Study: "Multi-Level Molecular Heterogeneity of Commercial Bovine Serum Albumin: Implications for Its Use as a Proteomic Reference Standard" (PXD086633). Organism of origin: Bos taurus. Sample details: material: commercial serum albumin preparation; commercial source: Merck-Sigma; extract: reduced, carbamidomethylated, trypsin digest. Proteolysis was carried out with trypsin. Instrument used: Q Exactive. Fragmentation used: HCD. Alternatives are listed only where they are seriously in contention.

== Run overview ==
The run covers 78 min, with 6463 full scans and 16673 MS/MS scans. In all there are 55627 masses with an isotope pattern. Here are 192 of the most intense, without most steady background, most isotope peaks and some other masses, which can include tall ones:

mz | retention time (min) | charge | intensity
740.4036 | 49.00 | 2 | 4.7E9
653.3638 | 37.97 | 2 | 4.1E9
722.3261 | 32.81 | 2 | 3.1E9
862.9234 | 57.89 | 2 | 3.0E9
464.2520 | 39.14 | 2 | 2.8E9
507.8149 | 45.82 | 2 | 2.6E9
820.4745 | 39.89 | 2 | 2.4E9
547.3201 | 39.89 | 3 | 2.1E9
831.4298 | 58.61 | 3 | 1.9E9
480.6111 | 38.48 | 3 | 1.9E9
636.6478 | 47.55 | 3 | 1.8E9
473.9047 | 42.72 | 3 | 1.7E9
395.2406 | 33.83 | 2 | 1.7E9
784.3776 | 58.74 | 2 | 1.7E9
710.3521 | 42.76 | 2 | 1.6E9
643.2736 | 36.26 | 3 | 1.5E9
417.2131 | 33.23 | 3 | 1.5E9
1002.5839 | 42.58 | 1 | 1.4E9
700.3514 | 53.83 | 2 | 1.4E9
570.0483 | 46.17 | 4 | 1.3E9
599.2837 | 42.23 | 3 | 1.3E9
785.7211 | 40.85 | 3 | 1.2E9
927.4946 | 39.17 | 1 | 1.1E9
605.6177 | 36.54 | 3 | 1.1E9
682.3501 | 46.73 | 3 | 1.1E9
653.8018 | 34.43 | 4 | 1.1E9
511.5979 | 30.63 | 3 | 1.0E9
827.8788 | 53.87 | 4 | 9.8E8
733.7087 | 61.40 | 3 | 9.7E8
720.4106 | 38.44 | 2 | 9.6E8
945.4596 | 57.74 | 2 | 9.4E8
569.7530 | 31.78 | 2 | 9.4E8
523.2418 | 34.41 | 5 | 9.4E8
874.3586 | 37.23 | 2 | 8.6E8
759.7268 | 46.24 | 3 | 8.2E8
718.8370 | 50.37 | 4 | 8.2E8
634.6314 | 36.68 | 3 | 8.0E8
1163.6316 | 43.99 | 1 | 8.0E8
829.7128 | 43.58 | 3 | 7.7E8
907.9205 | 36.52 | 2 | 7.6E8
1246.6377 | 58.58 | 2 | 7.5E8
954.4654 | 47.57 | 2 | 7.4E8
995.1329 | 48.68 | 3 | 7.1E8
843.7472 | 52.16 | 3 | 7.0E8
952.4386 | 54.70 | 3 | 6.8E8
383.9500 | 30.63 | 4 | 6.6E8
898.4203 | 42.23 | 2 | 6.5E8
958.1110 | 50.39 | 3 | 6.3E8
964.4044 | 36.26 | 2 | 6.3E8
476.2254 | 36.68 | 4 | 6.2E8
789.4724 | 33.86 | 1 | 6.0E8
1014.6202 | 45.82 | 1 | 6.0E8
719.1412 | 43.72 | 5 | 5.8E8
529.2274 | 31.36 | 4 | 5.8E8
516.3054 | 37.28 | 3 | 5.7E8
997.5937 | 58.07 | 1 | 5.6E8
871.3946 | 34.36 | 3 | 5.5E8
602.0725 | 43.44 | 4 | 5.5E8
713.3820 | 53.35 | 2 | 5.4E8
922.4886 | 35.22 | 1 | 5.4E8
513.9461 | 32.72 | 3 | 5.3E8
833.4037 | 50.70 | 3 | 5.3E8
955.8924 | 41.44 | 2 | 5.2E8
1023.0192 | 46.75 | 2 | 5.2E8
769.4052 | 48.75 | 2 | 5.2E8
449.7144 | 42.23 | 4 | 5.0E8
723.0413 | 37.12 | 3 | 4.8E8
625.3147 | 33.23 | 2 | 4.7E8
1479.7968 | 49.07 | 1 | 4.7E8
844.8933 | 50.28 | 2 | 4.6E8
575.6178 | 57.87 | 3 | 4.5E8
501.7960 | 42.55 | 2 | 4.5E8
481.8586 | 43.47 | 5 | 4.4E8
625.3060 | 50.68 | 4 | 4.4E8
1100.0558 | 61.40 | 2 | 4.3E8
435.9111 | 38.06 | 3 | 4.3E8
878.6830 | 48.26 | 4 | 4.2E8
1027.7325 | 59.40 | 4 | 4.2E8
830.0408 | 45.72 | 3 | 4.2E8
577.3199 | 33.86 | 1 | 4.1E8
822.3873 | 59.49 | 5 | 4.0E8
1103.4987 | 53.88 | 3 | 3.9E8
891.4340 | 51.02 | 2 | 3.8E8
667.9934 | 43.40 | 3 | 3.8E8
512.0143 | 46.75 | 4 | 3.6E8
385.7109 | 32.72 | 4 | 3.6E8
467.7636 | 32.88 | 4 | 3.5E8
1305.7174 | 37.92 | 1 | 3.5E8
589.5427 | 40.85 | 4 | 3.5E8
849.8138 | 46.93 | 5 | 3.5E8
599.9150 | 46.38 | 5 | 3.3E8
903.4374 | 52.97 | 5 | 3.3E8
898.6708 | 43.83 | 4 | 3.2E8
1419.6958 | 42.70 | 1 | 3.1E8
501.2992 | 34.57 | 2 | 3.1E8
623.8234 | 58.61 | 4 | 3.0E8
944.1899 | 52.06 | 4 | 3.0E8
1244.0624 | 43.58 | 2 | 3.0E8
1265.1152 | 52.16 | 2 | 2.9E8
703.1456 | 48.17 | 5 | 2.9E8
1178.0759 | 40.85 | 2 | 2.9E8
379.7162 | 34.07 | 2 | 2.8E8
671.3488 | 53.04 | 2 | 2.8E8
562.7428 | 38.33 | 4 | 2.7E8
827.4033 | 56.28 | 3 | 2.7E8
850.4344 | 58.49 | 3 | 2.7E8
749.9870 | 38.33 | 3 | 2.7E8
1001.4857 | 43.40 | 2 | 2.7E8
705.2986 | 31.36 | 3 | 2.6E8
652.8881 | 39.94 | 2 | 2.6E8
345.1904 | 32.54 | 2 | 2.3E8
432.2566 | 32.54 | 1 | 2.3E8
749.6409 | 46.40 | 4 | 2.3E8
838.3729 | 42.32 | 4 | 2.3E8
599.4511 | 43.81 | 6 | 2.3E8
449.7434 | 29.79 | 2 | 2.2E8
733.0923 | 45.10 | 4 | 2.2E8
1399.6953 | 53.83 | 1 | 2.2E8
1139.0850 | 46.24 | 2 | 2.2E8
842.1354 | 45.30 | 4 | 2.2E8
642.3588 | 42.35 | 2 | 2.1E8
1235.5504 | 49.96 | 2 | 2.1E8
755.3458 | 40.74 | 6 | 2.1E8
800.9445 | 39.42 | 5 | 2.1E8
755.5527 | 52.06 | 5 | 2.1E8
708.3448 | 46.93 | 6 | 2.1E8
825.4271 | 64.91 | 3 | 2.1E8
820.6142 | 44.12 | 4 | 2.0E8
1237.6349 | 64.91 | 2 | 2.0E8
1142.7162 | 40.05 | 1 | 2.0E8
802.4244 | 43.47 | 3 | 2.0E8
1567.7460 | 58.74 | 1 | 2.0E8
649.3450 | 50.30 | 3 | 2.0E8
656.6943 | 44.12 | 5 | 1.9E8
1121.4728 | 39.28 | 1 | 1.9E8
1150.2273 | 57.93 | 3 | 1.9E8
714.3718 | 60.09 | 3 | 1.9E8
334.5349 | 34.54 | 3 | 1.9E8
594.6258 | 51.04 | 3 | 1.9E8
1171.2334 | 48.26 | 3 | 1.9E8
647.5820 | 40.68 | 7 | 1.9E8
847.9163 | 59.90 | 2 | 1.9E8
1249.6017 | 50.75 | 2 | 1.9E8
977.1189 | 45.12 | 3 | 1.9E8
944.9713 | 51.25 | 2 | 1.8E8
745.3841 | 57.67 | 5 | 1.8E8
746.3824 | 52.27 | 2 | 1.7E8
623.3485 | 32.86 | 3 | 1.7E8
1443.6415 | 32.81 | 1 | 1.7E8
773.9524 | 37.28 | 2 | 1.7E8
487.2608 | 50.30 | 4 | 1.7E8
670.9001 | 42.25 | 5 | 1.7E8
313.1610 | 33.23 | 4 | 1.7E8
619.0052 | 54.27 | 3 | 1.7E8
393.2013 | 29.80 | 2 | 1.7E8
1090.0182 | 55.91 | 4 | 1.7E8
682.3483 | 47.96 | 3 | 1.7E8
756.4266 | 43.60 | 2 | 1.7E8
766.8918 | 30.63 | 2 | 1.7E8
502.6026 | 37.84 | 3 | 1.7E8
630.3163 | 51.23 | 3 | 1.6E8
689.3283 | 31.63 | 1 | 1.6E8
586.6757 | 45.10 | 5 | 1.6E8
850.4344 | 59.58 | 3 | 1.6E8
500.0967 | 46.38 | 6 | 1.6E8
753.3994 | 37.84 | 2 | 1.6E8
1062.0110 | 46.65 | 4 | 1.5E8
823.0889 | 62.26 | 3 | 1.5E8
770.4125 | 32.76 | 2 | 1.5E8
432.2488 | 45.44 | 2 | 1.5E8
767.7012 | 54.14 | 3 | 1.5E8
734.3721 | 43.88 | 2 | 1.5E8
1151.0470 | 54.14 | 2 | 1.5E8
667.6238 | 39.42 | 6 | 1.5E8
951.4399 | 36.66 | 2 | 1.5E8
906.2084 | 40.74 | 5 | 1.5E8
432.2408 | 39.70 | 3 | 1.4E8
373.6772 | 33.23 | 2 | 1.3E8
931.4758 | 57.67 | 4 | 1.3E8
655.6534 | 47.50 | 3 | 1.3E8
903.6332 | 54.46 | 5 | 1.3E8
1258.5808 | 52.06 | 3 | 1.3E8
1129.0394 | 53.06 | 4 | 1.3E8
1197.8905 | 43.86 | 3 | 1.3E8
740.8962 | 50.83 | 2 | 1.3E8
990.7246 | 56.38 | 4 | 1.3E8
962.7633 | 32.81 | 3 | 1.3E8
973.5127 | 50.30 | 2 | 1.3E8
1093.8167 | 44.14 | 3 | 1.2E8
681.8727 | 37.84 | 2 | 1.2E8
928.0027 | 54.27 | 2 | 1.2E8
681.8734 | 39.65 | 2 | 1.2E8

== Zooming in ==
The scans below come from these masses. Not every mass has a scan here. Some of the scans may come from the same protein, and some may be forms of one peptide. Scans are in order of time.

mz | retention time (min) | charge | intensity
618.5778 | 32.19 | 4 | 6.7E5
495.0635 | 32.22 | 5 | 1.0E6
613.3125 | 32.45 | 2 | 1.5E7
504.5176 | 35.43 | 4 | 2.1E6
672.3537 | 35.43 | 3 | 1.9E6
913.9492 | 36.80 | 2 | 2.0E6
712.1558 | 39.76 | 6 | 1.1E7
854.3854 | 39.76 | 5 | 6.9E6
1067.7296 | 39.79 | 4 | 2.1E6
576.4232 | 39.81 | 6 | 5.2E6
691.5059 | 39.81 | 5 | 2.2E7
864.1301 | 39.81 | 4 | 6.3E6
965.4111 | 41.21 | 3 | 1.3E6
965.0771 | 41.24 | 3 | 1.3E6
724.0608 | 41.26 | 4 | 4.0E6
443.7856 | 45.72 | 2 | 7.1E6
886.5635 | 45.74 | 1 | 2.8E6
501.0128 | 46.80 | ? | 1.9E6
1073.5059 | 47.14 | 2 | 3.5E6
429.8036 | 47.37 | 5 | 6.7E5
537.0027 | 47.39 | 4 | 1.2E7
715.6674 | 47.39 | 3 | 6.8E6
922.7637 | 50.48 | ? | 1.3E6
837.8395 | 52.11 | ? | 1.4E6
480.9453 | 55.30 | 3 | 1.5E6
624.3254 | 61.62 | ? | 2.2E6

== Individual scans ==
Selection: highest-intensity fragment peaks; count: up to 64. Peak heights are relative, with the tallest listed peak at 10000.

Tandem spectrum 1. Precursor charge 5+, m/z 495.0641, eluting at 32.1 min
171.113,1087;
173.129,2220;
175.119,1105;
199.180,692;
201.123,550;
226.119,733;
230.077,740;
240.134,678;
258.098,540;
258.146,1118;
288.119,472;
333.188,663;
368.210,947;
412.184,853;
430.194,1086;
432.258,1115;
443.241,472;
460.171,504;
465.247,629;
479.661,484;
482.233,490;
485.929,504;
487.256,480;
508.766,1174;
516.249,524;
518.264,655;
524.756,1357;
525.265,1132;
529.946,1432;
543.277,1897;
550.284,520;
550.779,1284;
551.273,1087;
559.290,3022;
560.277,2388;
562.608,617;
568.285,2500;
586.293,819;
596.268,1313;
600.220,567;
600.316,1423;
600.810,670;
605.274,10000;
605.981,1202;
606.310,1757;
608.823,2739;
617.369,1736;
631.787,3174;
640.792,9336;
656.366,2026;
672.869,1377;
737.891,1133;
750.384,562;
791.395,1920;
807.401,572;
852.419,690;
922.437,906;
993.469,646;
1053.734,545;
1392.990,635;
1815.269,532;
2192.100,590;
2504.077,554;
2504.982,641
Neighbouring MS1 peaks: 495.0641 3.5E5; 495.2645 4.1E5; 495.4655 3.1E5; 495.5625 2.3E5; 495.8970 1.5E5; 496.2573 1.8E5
Best match: GDKELLIDNEKVTSGHTTTTRR
Match probability: 0.99
Peak annotations: 175.119: y1 | 368.210: y6++ | 412.184: b4-H2O | 430.194: b4 | 465.247: y8++ | 485.929: b13+++ | 508.766: y9++ | 525.265: b5-H2O | 529.946: y14+++ | 543.277: b5 | 550.284: y10-H2O++ | 550.779: y10-NH3++ | 559.290: y10++ | 568.285: y15+++ | 600.316: y11-NH3++ | 605.981: y16+++ | 606.310: y16+++ M+1 | 608.823: y11++ | 656.366: b6 | 672.869: y12++

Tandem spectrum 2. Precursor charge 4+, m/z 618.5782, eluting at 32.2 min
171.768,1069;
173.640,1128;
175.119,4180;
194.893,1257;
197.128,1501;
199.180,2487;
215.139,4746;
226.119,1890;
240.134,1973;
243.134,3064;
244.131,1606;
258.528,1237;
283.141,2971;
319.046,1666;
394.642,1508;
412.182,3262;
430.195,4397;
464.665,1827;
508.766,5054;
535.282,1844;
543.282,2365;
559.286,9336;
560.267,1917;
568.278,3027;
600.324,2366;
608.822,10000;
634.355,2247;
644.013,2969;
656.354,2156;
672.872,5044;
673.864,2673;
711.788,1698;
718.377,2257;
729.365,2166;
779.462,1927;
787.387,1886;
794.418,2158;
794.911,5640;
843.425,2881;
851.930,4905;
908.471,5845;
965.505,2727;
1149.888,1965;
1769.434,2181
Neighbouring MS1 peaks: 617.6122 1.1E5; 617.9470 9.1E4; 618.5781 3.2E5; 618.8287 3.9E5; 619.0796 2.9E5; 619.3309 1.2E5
Same neutral mass as scan 1, in a different charge state and at about the same time. The peaks in common include that scan's b5, b6, y1, y9++, y10++, y11++, y12++ and y15+++.
Best match: GDKELLIDNEKVTSGHTTTTRR
Match probability: 0.99
Peak annotations: 175.119: y1 | 215.139: int. EL-CO | 243.134: int. EL | 244.131: int. DK | 283.141: b3-H2O | 412.182: b4-H2O | 430.195: b4 | 508.766: y9++ | 543.282: b5 | 559.286: y10++ | 568.278: y15+++ | 608.822: y11++ | 634.355: y5 | 656.354: b6 | 672.872: y12++ | 718.377: y6-NH3 | 794.418: y14++ | 843.425: y15-NH3++ | 851.930: y15++ | 908.471: y16++

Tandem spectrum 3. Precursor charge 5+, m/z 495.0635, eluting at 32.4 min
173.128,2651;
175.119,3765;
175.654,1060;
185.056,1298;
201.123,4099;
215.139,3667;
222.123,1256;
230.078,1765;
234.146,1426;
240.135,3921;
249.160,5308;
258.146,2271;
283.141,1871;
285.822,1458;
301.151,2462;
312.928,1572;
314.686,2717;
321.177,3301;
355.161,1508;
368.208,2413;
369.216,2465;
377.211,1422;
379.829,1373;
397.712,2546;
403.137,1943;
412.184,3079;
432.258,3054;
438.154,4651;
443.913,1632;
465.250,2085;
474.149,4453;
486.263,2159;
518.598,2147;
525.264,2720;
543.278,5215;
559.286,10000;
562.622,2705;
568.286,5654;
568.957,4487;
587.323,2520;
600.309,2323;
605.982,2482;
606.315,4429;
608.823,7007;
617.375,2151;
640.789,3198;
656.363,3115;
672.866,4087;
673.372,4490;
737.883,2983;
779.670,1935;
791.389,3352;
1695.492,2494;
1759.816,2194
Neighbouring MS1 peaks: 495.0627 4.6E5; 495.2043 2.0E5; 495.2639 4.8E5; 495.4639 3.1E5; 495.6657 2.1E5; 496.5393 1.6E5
The same neutral mass as scan 2, in a different charge state and at about the same time. The peaks in common include scan 2's b5, b6, y1, y10++, y11++, y12++ and y15+++.
Best match: GDKELLIDNEKVTSGHTTTTRR
Match probability: 0.90
Peak annotations: 175.119: y1 | 283.141: b3-H2O | 301.151: b3 | 368.208: y6++ | 412.184: b4-H2O | 465.250: y8++ | 525.264: b5-H2O | 543.278: b5 | 559.286: y10++ | 568.286: y15+++ | 600.309: y11-NH3++ | 605.982: y16+++ | 606.315: y16+++ M+1 | 608.823: y11++ | 656.363: b6 | 672.866: y12++ | 673.372: y12++ M+1

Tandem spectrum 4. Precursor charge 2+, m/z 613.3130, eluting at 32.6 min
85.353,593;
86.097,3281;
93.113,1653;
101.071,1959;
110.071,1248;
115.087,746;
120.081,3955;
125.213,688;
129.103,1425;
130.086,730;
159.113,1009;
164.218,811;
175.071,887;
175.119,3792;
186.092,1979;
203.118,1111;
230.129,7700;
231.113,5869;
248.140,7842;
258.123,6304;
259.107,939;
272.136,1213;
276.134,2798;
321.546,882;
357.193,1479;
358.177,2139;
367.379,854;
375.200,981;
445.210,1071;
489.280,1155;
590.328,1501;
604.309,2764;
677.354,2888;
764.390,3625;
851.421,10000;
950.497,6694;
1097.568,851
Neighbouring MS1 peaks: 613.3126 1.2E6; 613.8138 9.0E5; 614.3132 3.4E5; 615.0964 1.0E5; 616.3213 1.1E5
Best match: QFVSSSTTVNR
Match probability: 0.99
Peak annotations: 101.071: a1 | 120.081: immonium F | 175.071: int. SS | 175.119: y1 | 248.140: a2 | 258.123: b2-H2O | 259.107: b2-NH3 | 272.136: y2-NH3 | 276.134: b2 | 357.193: b3-H2O | 358.177: b3-NH3 | 375.200: b3 | 445.210: b4-NH3 | 489.280: y4 | 590.328: y5 | 604.309: prec-H2O++ | 677.354: y6 | 764.390: y7 | 851.421: y8 | 950.497: y9 | 1097.568: y10

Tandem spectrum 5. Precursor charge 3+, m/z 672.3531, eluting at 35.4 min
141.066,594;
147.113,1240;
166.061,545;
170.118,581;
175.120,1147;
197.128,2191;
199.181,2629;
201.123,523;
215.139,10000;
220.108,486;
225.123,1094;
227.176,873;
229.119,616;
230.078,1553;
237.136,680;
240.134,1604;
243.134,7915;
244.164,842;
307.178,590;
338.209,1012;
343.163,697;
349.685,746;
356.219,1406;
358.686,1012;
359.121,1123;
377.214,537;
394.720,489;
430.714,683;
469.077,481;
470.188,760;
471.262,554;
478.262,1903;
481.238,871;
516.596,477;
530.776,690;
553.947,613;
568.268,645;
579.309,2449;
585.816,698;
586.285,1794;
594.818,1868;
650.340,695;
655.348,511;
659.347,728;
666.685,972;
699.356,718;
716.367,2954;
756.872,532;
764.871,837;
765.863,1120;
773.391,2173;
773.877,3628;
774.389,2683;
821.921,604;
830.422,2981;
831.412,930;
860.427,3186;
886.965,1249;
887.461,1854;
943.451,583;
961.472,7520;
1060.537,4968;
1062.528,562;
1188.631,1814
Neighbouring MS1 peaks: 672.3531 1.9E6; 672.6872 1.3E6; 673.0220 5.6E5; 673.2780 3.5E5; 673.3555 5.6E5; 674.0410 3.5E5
Best match: ELLIDNEKVTSGHTTTTR
Match probability: 0.99
Peak annotations: 175.120: y1 | 199.181: int. LL-CO | 201.123: int. VT | 215.139: a2 | 225.123: b2-H2O | 227.176: int. LL | 229.119: int. ID | 230.078: int. DN | 243.134: b2 | 338.209: b3-H2O | 343.163: int. IDN | 349.685: y6-H2O++ | 356.219: b3 | 358.686: y6++ | 359.121: int. DNE | 377.214: y3 | 430.714: y8++ | 478.262: y4 | 481.238: y9++ | 530.776: y10++ | 553.947: y15+++ | 579.309: y5 | 585.816: y11-H2O++ | 594.818: y11++ | 650.340: b12++ | 659.347: y12++ | 666.685: prec-NH3+++ | 716.367: y6 | 764.871: y14-H2O++ | 773.391: y7 | 773.877: y14++ | 830.422: y15++ | 860.427: y8 | 886.965: y16++ | 887.461: y16++ M+1 | 943.451: y9-H2O | 961.472: y9 | 1060.537: y10 | 1188.631: y11

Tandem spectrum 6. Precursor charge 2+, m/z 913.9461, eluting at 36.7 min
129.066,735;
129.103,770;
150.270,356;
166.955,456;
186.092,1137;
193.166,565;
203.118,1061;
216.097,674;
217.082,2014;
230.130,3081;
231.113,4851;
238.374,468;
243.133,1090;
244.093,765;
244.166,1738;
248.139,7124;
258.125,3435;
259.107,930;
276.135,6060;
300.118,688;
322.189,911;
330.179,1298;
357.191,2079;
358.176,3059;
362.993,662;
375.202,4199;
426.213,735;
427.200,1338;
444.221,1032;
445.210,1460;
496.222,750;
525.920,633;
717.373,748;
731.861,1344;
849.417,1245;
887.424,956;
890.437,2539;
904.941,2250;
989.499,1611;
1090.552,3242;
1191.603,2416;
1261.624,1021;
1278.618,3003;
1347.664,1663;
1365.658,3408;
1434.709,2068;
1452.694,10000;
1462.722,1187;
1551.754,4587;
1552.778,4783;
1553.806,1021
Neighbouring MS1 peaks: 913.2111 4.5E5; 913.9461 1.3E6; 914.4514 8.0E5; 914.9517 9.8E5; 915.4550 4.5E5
Relative to scan 4, this peptide measures about 601.27 Da heavier. The peaks in common include scan 4's b2 and b3. Moved by the same mass: that scan's y4 to 1090.552 (y11 here), y5 to 1191.603 (y12 here), y6 to 1278.618 (y13 here), y7 to 1365.658 (y14 here), y8 to 1452.694 (y15 here).
Best match: QFVSSSTTVNRGGSAIES
Match probability: 0.90
Peak annotations: 216.097: int. GSA | 217.082: y2-H2O | 243.133: int. IE | 248.139: a2 | 258.125: b2-H2O | 259.107: b2-NH3 | 276.135: b2 | 357.191: b3-H2O | 358.176: b3-NH3 | 375.202: b3 | 444.221: b4-H2O | 445.210: b4-NH3 | 731.861: b15-NH3++ | 890.437: y9 | 904.941: prec-H2O++ | 989.499: y10 | 1090.552: y11 | 1191.603: y12 | 1278.618: y13 | 1347.664: y14-H2O | 1365.658: y14 | 1452.694: y15 | 1551.754: y16

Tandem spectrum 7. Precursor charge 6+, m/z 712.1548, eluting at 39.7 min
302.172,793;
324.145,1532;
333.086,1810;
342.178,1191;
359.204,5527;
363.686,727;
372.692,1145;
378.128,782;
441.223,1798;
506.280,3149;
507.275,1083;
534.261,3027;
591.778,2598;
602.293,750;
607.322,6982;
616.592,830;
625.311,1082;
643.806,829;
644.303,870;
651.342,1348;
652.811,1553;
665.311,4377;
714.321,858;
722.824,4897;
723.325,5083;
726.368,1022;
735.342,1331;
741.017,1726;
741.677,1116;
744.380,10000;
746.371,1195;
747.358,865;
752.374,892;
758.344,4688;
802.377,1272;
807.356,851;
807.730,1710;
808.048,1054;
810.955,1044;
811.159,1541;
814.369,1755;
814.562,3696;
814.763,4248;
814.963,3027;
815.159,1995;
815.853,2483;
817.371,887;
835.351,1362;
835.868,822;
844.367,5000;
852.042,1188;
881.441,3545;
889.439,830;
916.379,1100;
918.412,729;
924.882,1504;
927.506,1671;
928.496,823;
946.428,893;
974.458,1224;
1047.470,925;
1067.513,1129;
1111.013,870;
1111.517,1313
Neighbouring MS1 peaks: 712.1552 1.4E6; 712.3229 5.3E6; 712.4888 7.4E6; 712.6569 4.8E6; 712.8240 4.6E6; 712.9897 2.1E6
Best match: TVTNADGRTETTKEVVKSEDGSDC(cam)GDADFDWHHTFPSR
Match probability: 0.90
Peak annotations: 302.172: b3 | 324.145: int. WH | 333.086: int. DC(cam)G | 342.178: y3-NH3 | 359.204: y3 | 363.686: y6-H2O++ | 372.692: y6++ | 378.128: int. DFD | 441.223: y7++ | 534.261: y8++ | 591.778: y9++ | 607.322: y5 | 616.592: y15+++ | 665.311: y10++ | 722.824: y11++ | 723.325: y11++ M+1 | 726.368: y6-H2O | 744.380: y6 | 758.344: y12++ | 815.853: y13++ | 844.367: y14++ | 881.441: y7 | 918.412: b26+++ | 1067.513: y8

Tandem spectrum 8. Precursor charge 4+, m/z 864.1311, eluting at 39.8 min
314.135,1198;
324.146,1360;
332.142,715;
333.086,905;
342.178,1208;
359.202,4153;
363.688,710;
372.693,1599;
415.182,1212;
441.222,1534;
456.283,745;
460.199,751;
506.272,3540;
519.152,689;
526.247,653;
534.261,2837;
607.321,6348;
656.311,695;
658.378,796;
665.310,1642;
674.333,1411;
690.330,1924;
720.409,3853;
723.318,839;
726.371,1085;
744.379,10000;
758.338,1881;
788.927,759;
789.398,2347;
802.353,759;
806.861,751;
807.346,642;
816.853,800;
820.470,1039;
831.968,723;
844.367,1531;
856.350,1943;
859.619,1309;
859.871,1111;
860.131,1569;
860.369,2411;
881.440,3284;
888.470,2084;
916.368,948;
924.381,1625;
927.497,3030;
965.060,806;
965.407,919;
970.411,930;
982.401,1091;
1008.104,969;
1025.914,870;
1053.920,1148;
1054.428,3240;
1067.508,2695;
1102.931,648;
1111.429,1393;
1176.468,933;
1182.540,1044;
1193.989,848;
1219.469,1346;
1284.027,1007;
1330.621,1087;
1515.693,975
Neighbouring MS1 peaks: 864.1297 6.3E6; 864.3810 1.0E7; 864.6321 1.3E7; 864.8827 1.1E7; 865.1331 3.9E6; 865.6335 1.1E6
Relative to scan 7, the neutral mass is about 814.39 Da lighter. Shared peaks include that scan's y6++, y7, y7++, y8, y8++, y10++, y12++ and y14++.
Best match: TETTKEVVKSEDGSDC(cam)GDADFDWHHTFPSR
Match probability: 0.99
Peak annotations: 314.135: b3-H2O | 324.146: int. WH | 332.142: b3 | 333.086: int. DC(cam)G | 342.178: y3-NH3 | 359.202: y3 | 363.688: y6-H2O++ | 372.693: y6++ | 415.182: b4-H2O | 441.222: y7++ | 456.283: int. KEVV | 506.272: y4 | 534.261: y8++ | 607.321: y5 | 656.311: y10-H2O++ | 665.310: y10++ | 674.333: b12++ | 690.330: b6 | 726.371: y6-H2O | 744.379: y6 | 758.338: y12++ | 789.398: b7 | 806.861: y13-H2O++ | 807.346: y13-NH3++ | 844.367: y14++ | 859.619: prec-H2O++++ | 859.871: prec-NH3++++ | 881.440: y7 | 888.470: b8 | 924.381: y15++ | 965.060: y25+++ | 1053.920: y18++ | 1054.428: b20-NH3++ | 1067.508: y8 | 1102.931: y19-NH3++ | 1111.429: y19++ | 1182.540: y9 | 1193.989: b22++ | 1219.469: y21++ | 1330.621: b12-NH3 | 1515.693: y12

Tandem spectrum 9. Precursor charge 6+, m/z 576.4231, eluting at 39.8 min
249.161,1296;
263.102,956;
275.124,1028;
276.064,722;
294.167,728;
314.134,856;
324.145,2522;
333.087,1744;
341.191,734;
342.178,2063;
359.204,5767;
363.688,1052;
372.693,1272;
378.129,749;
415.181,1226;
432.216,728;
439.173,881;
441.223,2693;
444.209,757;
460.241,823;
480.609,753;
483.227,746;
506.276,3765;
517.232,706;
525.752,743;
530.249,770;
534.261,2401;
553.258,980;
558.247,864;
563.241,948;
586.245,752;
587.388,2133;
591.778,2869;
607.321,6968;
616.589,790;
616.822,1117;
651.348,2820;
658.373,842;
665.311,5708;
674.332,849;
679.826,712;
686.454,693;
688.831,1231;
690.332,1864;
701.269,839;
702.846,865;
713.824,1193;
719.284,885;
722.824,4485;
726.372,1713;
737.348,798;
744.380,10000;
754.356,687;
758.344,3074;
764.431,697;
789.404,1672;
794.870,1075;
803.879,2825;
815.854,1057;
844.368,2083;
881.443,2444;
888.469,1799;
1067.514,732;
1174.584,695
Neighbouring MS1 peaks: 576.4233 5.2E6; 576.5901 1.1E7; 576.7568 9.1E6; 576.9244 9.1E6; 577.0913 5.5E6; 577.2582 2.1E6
The same neutral mass as scan 8, in a different charge state and at about the same time. Shared peaks include that scan's y6++, y7, y7++, y8, y8++, y10++, y12++ and y14++.
Best match: TETTKEVVKSEDGSDC(cam)GDADFDWHHTFPSR
Match probability: 0.99
Peak annotations: 263.102: int. DF | 275.124: int. HH | 276.064: int. DC(cam) | 314.134: b3-H2O | 324.145: int. WH | 333.087: int. DC(cam)G | 341.191: y3-H2O | 342.178: y3-NH3 | 359.204: y3 | 363.688: y6-H2O++ | 372.693: y6++ | 378.129: int. DFD | 415.181: b4-H2O | 432.216: y7-H2O++ | 439.173: int. DWH | 441.223: y7++ | 460.241: int. ETTK | 506.276: y4 | 525.752: y8-NH3++ | 534.261: y8++ | 563.241: y14+++ | 586.245: int. FDWH | 591.778: y9++ | 607.321: y5 | 616.589: y15+++ | 616.822: b11++ | 665.311: y10++ | 674.332: b12++ | 690.332: b6 | 702.846: b13++ | 713.824: y11-H2O++ | 722.824: y11++ | 726.372: y6-H2O | 744.380: y6 | 758.344: y12++ | 789.404: b7 | 794.870: b15-H2O++ | 803.879: b15++ | 815.854: y13++ | 844.368: y14++ | 881.443: y7 | 888.469: b8 | 1067.514: y8

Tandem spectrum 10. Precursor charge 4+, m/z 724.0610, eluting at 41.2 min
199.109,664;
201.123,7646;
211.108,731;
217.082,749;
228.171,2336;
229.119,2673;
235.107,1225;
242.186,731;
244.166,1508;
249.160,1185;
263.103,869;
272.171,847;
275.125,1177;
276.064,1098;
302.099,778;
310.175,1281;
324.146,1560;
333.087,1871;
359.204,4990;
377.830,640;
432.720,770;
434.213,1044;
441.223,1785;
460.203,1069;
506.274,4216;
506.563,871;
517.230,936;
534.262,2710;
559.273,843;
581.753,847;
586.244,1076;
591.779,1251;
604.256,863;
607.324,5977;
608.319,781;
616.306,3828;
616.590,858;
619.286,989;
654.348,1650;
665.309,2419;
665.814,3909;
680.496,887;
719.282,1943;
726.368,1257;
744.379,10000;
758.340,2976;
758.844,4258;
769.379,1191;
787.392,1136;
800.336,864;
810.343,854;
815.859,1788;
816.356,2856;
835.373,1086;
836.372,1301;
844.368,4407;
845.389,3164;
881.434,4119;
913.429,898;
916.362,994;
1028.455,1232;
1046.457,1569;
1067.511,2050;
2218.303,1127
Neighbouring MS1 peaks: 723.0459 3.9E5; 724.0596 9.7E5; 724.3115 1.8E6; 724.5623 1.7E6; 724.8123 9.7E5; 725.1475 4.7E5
Relative to scan 9, this peptide measures about 560.28 Da lighter. The peaks in common include that scan's y8, y8++, y9++, y10++, y12++, y13++, y14++ and y15+++. Shifted by that mass: that scan's b7 to 229.119 (b2 here).
Best match: EVVKSEDGSDC(cam)GDADFDWHHTFPSR
Match probability: 0.99
Peak annotations: 201.123: a2 | 211.108: b2-H2O | 217.082: int. SE | 228.171: int. VK | 229.119: b2 | 235.107: int. DF-CO | 263.103: int. DF | 275.125: int. HH | 276.064: int. DC(cam) | 302.099: int. EDG | 310.175: b3-H2O | 324.146: int. WH | 333.087: int. DC(cam)G | 359.204: y3 | 441.223: y7++ | 460.203: int. KSED | 506.274: y4 | 534.262: y8++ | 586.244: int. FDWH | 591.779: y9++ | 607.324: y5 | 616.590: y15+++ | 654.348: b6-H2O | 665.309: y10++ | 665.814: y10++ M+1 | 726.368: y6-H2O | 744.379: y6 | 758.340: y12++ | 758.844: y12++ M+1 | 769.379: b7-H2O | 787.392: b7 | 815.859: y13++ | 816.356: y13++ M+1 | 835.373: y14-H2O++ | 844.368: y14++ | 881.434: y7 | 913.429: b9-H2O | 1028.455: b10-H2O | 1046.457: b10 | 1067.511: y8

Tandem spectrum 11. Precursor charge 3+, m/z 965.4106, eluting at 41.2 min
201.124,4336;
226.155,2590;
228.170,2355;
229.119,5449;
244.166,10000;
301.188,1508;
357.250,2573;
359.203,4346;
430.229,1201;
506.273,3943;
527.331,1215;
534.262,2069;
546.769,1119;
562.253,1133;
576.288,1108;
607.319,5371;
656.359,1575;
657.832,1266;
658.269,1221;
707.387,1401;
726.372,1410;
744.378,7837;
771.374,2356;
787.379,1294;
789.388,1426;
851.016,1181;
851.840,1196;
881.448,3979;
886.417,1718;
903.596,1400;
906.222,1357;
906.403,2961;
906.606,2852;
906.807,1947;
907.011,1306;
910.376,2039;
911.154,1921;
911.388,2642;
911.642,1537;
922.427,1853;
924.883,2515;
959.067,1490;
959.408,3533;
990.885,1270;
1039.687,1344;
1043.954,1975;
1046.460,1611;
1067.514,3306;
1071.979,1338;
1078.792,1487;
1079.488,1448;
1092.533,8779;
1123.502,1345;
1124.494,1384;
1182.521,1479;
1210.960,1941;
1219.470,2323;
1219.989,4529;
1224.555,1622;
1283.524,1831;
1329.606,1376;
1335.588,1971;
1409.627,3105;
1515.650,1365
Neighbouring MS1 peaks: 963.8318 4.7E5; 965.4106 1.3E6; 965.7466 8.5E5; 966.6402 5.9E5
Best match: EVVKSEDGSDC(cam)GDADFDWHHTFPSR selected as M+1
Match probability: 0.99
Peak annotations: 201.124: a2 | 229.119: b2 | 359.203: y3 | 506.273: y4 | 534.262: y8++ | 562.253: int. WHHT | 607.319: y5 | 726.372: y6-H2O | 744.378: y6 | 787.379: b7 | 881.448: y7 | 959.067: prec-H2O+++ | 959.408: prec-NH3+++ | 1046.460: b10 | 1067.514: y8 | 1182.521: y9 | 1210.960: y21-NH3++ | 1219.470: y21++ | 1283.524: y22++ | 1329.606: y10 | 1515.650: y12

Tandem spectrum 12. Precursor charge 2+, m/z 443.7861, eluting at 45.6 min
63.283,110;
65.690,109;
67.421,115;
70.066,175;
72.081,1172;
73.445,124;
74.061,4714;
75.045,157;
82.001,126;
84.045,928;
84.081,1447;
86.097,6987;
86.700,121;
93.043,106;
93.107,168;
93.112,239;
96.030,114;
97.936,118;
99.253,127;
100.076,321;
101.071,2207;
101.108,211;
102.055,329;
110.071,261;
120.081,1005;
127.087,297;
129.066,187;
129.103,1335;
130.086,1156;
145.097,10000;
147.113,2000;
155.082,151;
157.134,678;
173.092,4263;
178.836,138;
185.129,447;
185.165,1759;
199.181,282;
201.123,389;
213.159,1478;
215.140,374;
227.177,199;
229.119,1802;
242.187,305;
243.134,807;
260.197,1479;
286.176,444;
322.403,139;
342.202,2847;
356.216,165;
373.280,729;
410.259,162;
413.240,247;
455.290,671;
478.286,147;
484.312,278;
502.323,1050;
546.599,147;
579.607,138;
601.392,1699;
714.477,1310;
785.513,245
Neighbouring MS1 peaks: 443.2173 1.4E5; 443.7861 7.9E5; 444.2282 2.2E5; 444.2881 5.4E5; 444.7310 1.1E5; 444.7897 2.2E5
Best match: ATILDIIK
Match probability: 0.95
Peak annotations: 74.061: immonium T | 84.081: immonium K-NH3 | 86.097: immonium L/I | 101.108: immonium K | 129.103: y1-H2O | 130.086: y1-NH3 | 145.097: a2 | 147.113: y1 | 155.082: b2-H2O | 173.092: b2 | 199.181: int. IL-CO | 201.123: int. LD-CO | 215.140: int. TI | 227.177: int. IL | 229.119: int. LD | 242.187: y2-H2O | 260.197: y2 | 286.176: b3 | 342.202: int. ILD | 373.280: y3 | 455.290: int. ILDI | 601.392: y5 | 714.477: y6

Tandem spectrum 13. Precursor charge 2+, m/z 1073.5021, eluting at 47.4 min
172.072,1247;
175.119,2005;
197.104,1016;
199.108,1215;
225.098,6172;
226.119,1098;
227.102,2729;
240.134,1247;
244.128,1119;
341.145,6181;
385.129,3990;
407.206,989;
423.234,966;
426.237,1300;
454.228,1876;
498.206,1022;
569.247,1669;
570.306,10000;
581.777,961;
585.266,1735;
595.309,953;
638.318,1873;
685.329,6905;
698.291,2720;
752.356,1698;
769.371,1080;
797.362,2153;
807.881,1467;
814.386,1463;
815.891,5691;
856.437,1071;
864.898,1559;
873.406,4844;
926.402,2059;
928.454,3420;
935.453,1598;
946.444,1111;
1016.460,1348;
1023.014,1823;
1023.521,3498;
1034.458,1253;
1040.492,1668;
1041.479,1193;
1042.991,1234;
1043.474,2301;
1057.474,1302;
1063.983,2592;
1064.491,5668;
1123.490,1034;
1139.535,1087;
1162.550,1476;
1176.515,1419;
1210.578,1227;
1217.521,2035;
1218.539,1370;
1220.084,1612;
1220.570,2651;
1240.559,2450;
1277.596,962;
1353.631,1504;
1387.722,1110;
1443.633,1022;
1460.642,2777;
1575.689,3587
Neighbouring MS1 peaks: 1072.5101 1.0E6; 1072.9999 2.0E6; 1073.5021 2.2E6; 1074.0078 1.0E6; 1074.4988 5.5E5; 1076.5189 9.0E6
Best match: GNLDDFFHRDKDDFFTR selected as M+1
Match probability: 0.99
Peak annotations: 172.072: b2 | 175.119: y1 | 244.128: int. DK | 423.234: y3 | 570.306: y4 | 685.329: y5 | 815.891: y12++ | 864.898: y13-NH3++ | 873.406: y13++ | 926.402: b15-H2O++ | 928.454: y7 | 1043.474: y8 | 1063.983: prec-H2O++ | 1064.491: prec-NH3++ | 1217.521: b10 | 1443.633: b12-NH3 | 1460.642: b12 | 1575.689: b13

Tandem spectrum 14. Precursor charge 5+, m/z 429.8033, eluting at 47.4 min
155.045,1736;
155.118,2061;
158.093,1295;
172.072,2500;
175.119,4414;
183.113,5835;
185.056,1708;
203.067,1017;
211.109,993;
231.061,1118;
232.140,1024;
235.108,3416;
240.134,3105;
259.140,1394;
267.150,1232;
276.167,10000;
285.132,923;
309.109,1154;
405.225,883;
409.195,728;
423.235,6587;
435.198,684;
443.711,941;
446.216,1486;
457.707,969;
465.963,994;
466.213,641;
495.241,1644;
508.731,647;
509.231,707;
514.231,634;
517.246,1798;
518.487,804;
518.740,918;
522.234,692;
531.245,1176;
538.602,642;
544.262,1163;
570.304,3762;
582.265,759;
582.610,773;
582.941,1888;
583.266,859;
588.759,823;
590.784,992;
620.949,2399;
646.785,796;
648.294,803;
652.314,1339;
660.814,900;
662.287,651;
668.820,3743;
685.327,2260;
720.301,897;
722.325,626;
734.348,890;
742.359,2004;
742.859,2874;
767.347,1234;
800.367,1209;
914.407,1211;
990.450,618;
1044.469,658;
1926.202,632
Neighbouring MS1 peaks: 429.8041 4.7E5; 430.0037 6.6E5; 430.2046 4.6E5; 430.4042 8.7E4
Best match: GNLDDFFHRDKDDFFTR
Match probability: 0.99
Peak annotations: 155.045: b2-NH3 | 158.093: y1-NH3 | 172.072: b2 | 175.119: y1 | 203.067: int. DD-CO | 231.061: int. DD | 259.140: y2-NH3 | 267.150: b3-H2O | 276.167: y2 | 285.132: int. FH | 405.225: y3-H2O | 409.195: int. HRD | 423.235: y3 | 446.216: y10+++ | 495.241: y11+++ | 522.234: y8++ | 544.262: y12+++ | 570.304: y4 | 582.610: y13+++ | 620.949: y14+++ | 662.287: b6 | 668.820: y10++ | 685.327: y5 | 722.325: b12-NH3++ | 742.359: y11++ | 742.859: y11++ M+1 | 800.367: y6 | 1044.469: y16++

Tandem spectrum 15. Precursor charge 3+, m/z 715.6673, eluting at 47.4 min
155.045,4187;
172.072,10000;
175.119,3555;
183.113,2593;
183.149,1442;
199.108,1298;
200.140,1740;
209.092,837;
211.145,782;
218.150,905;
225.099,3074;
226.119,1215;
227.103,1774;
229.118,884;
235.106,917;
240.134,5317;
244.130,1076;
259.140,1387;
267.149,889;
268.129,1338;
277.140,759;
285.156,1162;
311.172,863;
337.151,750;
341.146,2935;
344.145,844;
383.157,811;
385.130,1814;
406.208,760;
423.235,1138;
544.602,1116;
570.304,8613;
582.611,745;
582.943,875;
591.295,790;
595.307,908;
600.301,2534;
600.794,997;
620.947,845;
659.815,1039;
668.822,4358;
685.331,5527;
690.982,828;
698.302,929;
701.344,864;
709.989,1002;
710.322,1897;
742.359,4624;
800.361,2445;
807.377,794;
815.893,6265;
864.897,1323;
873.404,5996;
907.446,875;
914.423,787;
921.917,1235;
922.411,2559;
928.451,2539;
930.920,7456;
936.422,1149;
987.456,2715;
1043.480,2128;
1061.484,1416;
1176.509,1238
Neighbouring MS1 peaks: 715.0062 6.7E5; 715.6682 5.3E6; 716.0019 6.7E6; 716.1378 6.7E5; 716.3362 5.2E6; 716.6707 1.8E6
The same neutral mass as scan 14, at another charge and at about the same time. Shared peaks include that scan's y1, y3, y4, y5, y6, y10++, y11++ and y14+++.
Best match: GNLDDFFHRDKDDFFTR
Match probability: 0.99
Peak annotations: 155.045: b2-NH3 | 172.072: b2 | 175.119: y1 | 229.118: int. LD | 244.130: int. DK | 259.140: y2-NH3 | 267.149: b3-H2O | 268.129: b3-NH3 | 277.140: y4-NH3++ | 285.156: b3 | 344.145: int. LDD | 383.157: b4-NH3 | 406.208: y3-NH3 | 423.235: y3 | 570.304: y4 | 591.295: y9-H2O++ | 620.947: y14+++ | 659.815: y10-H2O++ | 668.822: y10++ | 685.331: y5 | 709.989: prec-NH3+++ | 710.322: prec-NH3+++ M+1 | 742.359: y11++ | 800.361: y6 | 807.377: y12-NH3++ | 815.893: y12++ | 864.897: y13-NH3++ | 873.404: y13++ | 921.917: y14-H2O++ | 922.411: y14-NH3++ | 928.451: y7 | 930.920: y14++ | 987.456: y15++ | 1043.480: y8

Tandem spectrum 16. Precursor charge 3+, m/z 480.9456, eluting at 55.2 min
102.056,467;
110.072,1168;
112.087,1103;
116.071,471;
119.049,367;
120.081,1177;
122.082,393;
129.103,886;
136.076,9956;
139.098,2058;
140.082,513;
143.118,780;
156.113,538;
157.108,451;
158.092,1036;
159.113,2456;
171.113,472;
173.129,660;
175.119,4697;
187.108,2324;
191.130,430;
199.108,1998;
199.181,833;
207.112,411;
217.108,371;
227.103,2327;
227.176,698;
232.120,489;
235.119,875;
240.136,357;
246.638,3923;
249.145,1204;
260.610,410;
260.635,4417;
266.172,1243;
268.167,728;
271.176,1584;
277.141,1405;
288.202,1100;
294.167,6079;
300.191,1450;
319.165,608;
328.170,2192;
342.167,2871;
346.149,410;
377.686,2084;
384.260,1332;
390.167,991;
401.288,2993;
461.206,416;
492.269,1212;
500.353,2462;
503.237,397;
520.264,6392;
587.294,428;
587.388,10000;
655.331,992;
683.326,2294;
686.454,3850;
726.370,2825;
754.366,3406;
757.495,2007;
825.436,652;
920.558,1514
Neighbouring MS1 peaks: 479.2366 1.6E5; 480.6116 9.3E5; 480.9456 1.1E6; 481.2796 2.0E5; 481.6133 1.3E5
Best match: RHPEYAVSVLLR selected as M+1
Match probability: 0.90
Peak annotations: 102.056: immonium E | 110.072: immonium H | 112.087: immonium R-NH3 | 136.076: immonium Y | 143.118: int. AV-CO | 157.108: y1-H2O | 158.092: y1-NH3 | 171.113: int. AV | 175.119: y1 | 187.108: b3-H2O++ | 199.108: int. PE-CO | 199.181: int. LL-CO | 227.103: int. PE | 227.176: int. LL | 235.119: int. HP | 260.635: b4++ | 266.172: a2 | 271.176: y2-NH3 | 277.141: b2-NH3 | 288.202: y2 | 294.167: b2 | 300.191: int. SVL | 342.167: b5++ | 377.686: b6++ | 384.260: y3-NH3 | 390.167: int. PEY | 401.288: y3 | 461.206: int. PEYA | 492.269: a4 | 500.353: y4 | 503.237: b4-NH3 | 520.264: b4 | 587.388: y5 | 655.331: a5 | 683.326: b5 | 686.454: y6 | 726.370: a6 | 754.366: b6 | 757.495: y7 | 920.558: y8

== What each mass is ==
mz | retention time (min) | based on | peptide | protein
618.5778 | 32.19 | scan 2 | GDKELLIDNEKVTSGHTTTTRR | FGA
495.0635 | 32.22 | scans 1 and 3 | GDKELLIDNEKVTSGHTTTTRR | FGA
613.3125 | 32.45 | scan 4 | QFVSSSTTVNR | FGA
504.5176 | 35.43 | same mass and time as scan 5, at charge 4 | ELLIDNEKVTSGHTTTTR | FGA
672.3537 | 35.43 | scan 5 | ELLIDNEKVTSGHTTTTR | FGA
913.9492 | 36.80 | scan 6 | QFVSSSTTVNRGGSAIES | FGA
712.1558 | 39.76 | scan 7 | TVTNADGRTETTKEVVKSEDGSDC(cam)GDADFDWHHTFPSR | FGA
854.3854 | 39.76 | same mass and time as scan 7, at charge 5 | TVTNADGRTETTKEVVKSEDGSDC(cam)GDADFDWHHTFPSR | FGA
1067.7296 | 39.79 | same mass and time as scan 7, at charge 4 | TVTNADGRTETTKEVVKSEDGSDC(cam)GDADFDWHHTFPSR | FGA
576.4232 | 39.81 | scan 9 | TETTKEVVKSEDGSDC(cam)GDADFDWHHTFPSR | FGA
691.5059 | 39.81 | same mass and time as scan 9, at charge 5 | TETTKEVVKSEDGSDC(cam)GDADFDWHHTFPSR | FGA
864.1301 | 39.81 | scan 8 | TETTKEVVKSEDGSDC(cam)GDADFDWHHTFPSR | FGA
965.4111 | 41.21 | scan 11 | EVVKSEDGSDC(cam)GDADFDWHHTFPSR selected as M+1 | FGA
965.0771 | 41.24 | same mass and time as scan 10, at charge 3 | EVVKSEDGSDC(cam)GDADFDWHHTFPSR | FGA
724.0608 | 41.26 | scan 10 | EVVKSEDGSDC(cam)GDADFDWHHTFPSR | FGA
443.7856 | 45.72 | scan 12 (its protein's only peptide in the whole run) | ATILDIIK | TSSK4 (rests on one peptide)
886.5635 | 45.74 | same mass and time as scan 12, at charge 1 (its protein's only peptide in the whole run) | ATILDIIK | TSSK4 (rests on one peptide)
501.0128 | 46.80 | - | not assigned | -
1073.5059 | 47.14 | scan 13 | GNLDDFFHRDKDDFFTR selected as M+1 | FGA
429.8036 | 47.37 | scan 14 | GNLDDFFHRDKDDFFTR | FGA
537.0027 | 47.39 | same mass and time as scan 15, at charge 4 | GNLDDFFHRDKDDFFTR | FGA
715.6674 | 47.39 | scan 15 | GNLDDFFHRDKDDFFTR | FGA
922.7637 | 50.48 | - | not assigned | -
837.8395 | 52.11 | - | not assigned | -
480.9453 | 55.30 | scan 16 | RHPEYAVSVLLR selected as M+1 | ALB
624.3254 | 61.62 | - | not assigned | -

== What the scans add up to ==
- Scans 1, 2, 3, 4, 5, 6, 7, 8, 9, 10, 11, 13, 14 and 15: 8 peptides of Fibrinogen alpha chain (FGA, P02672). These scans cover residues 432-453, 462-516 and 550-567 of its 615 residues.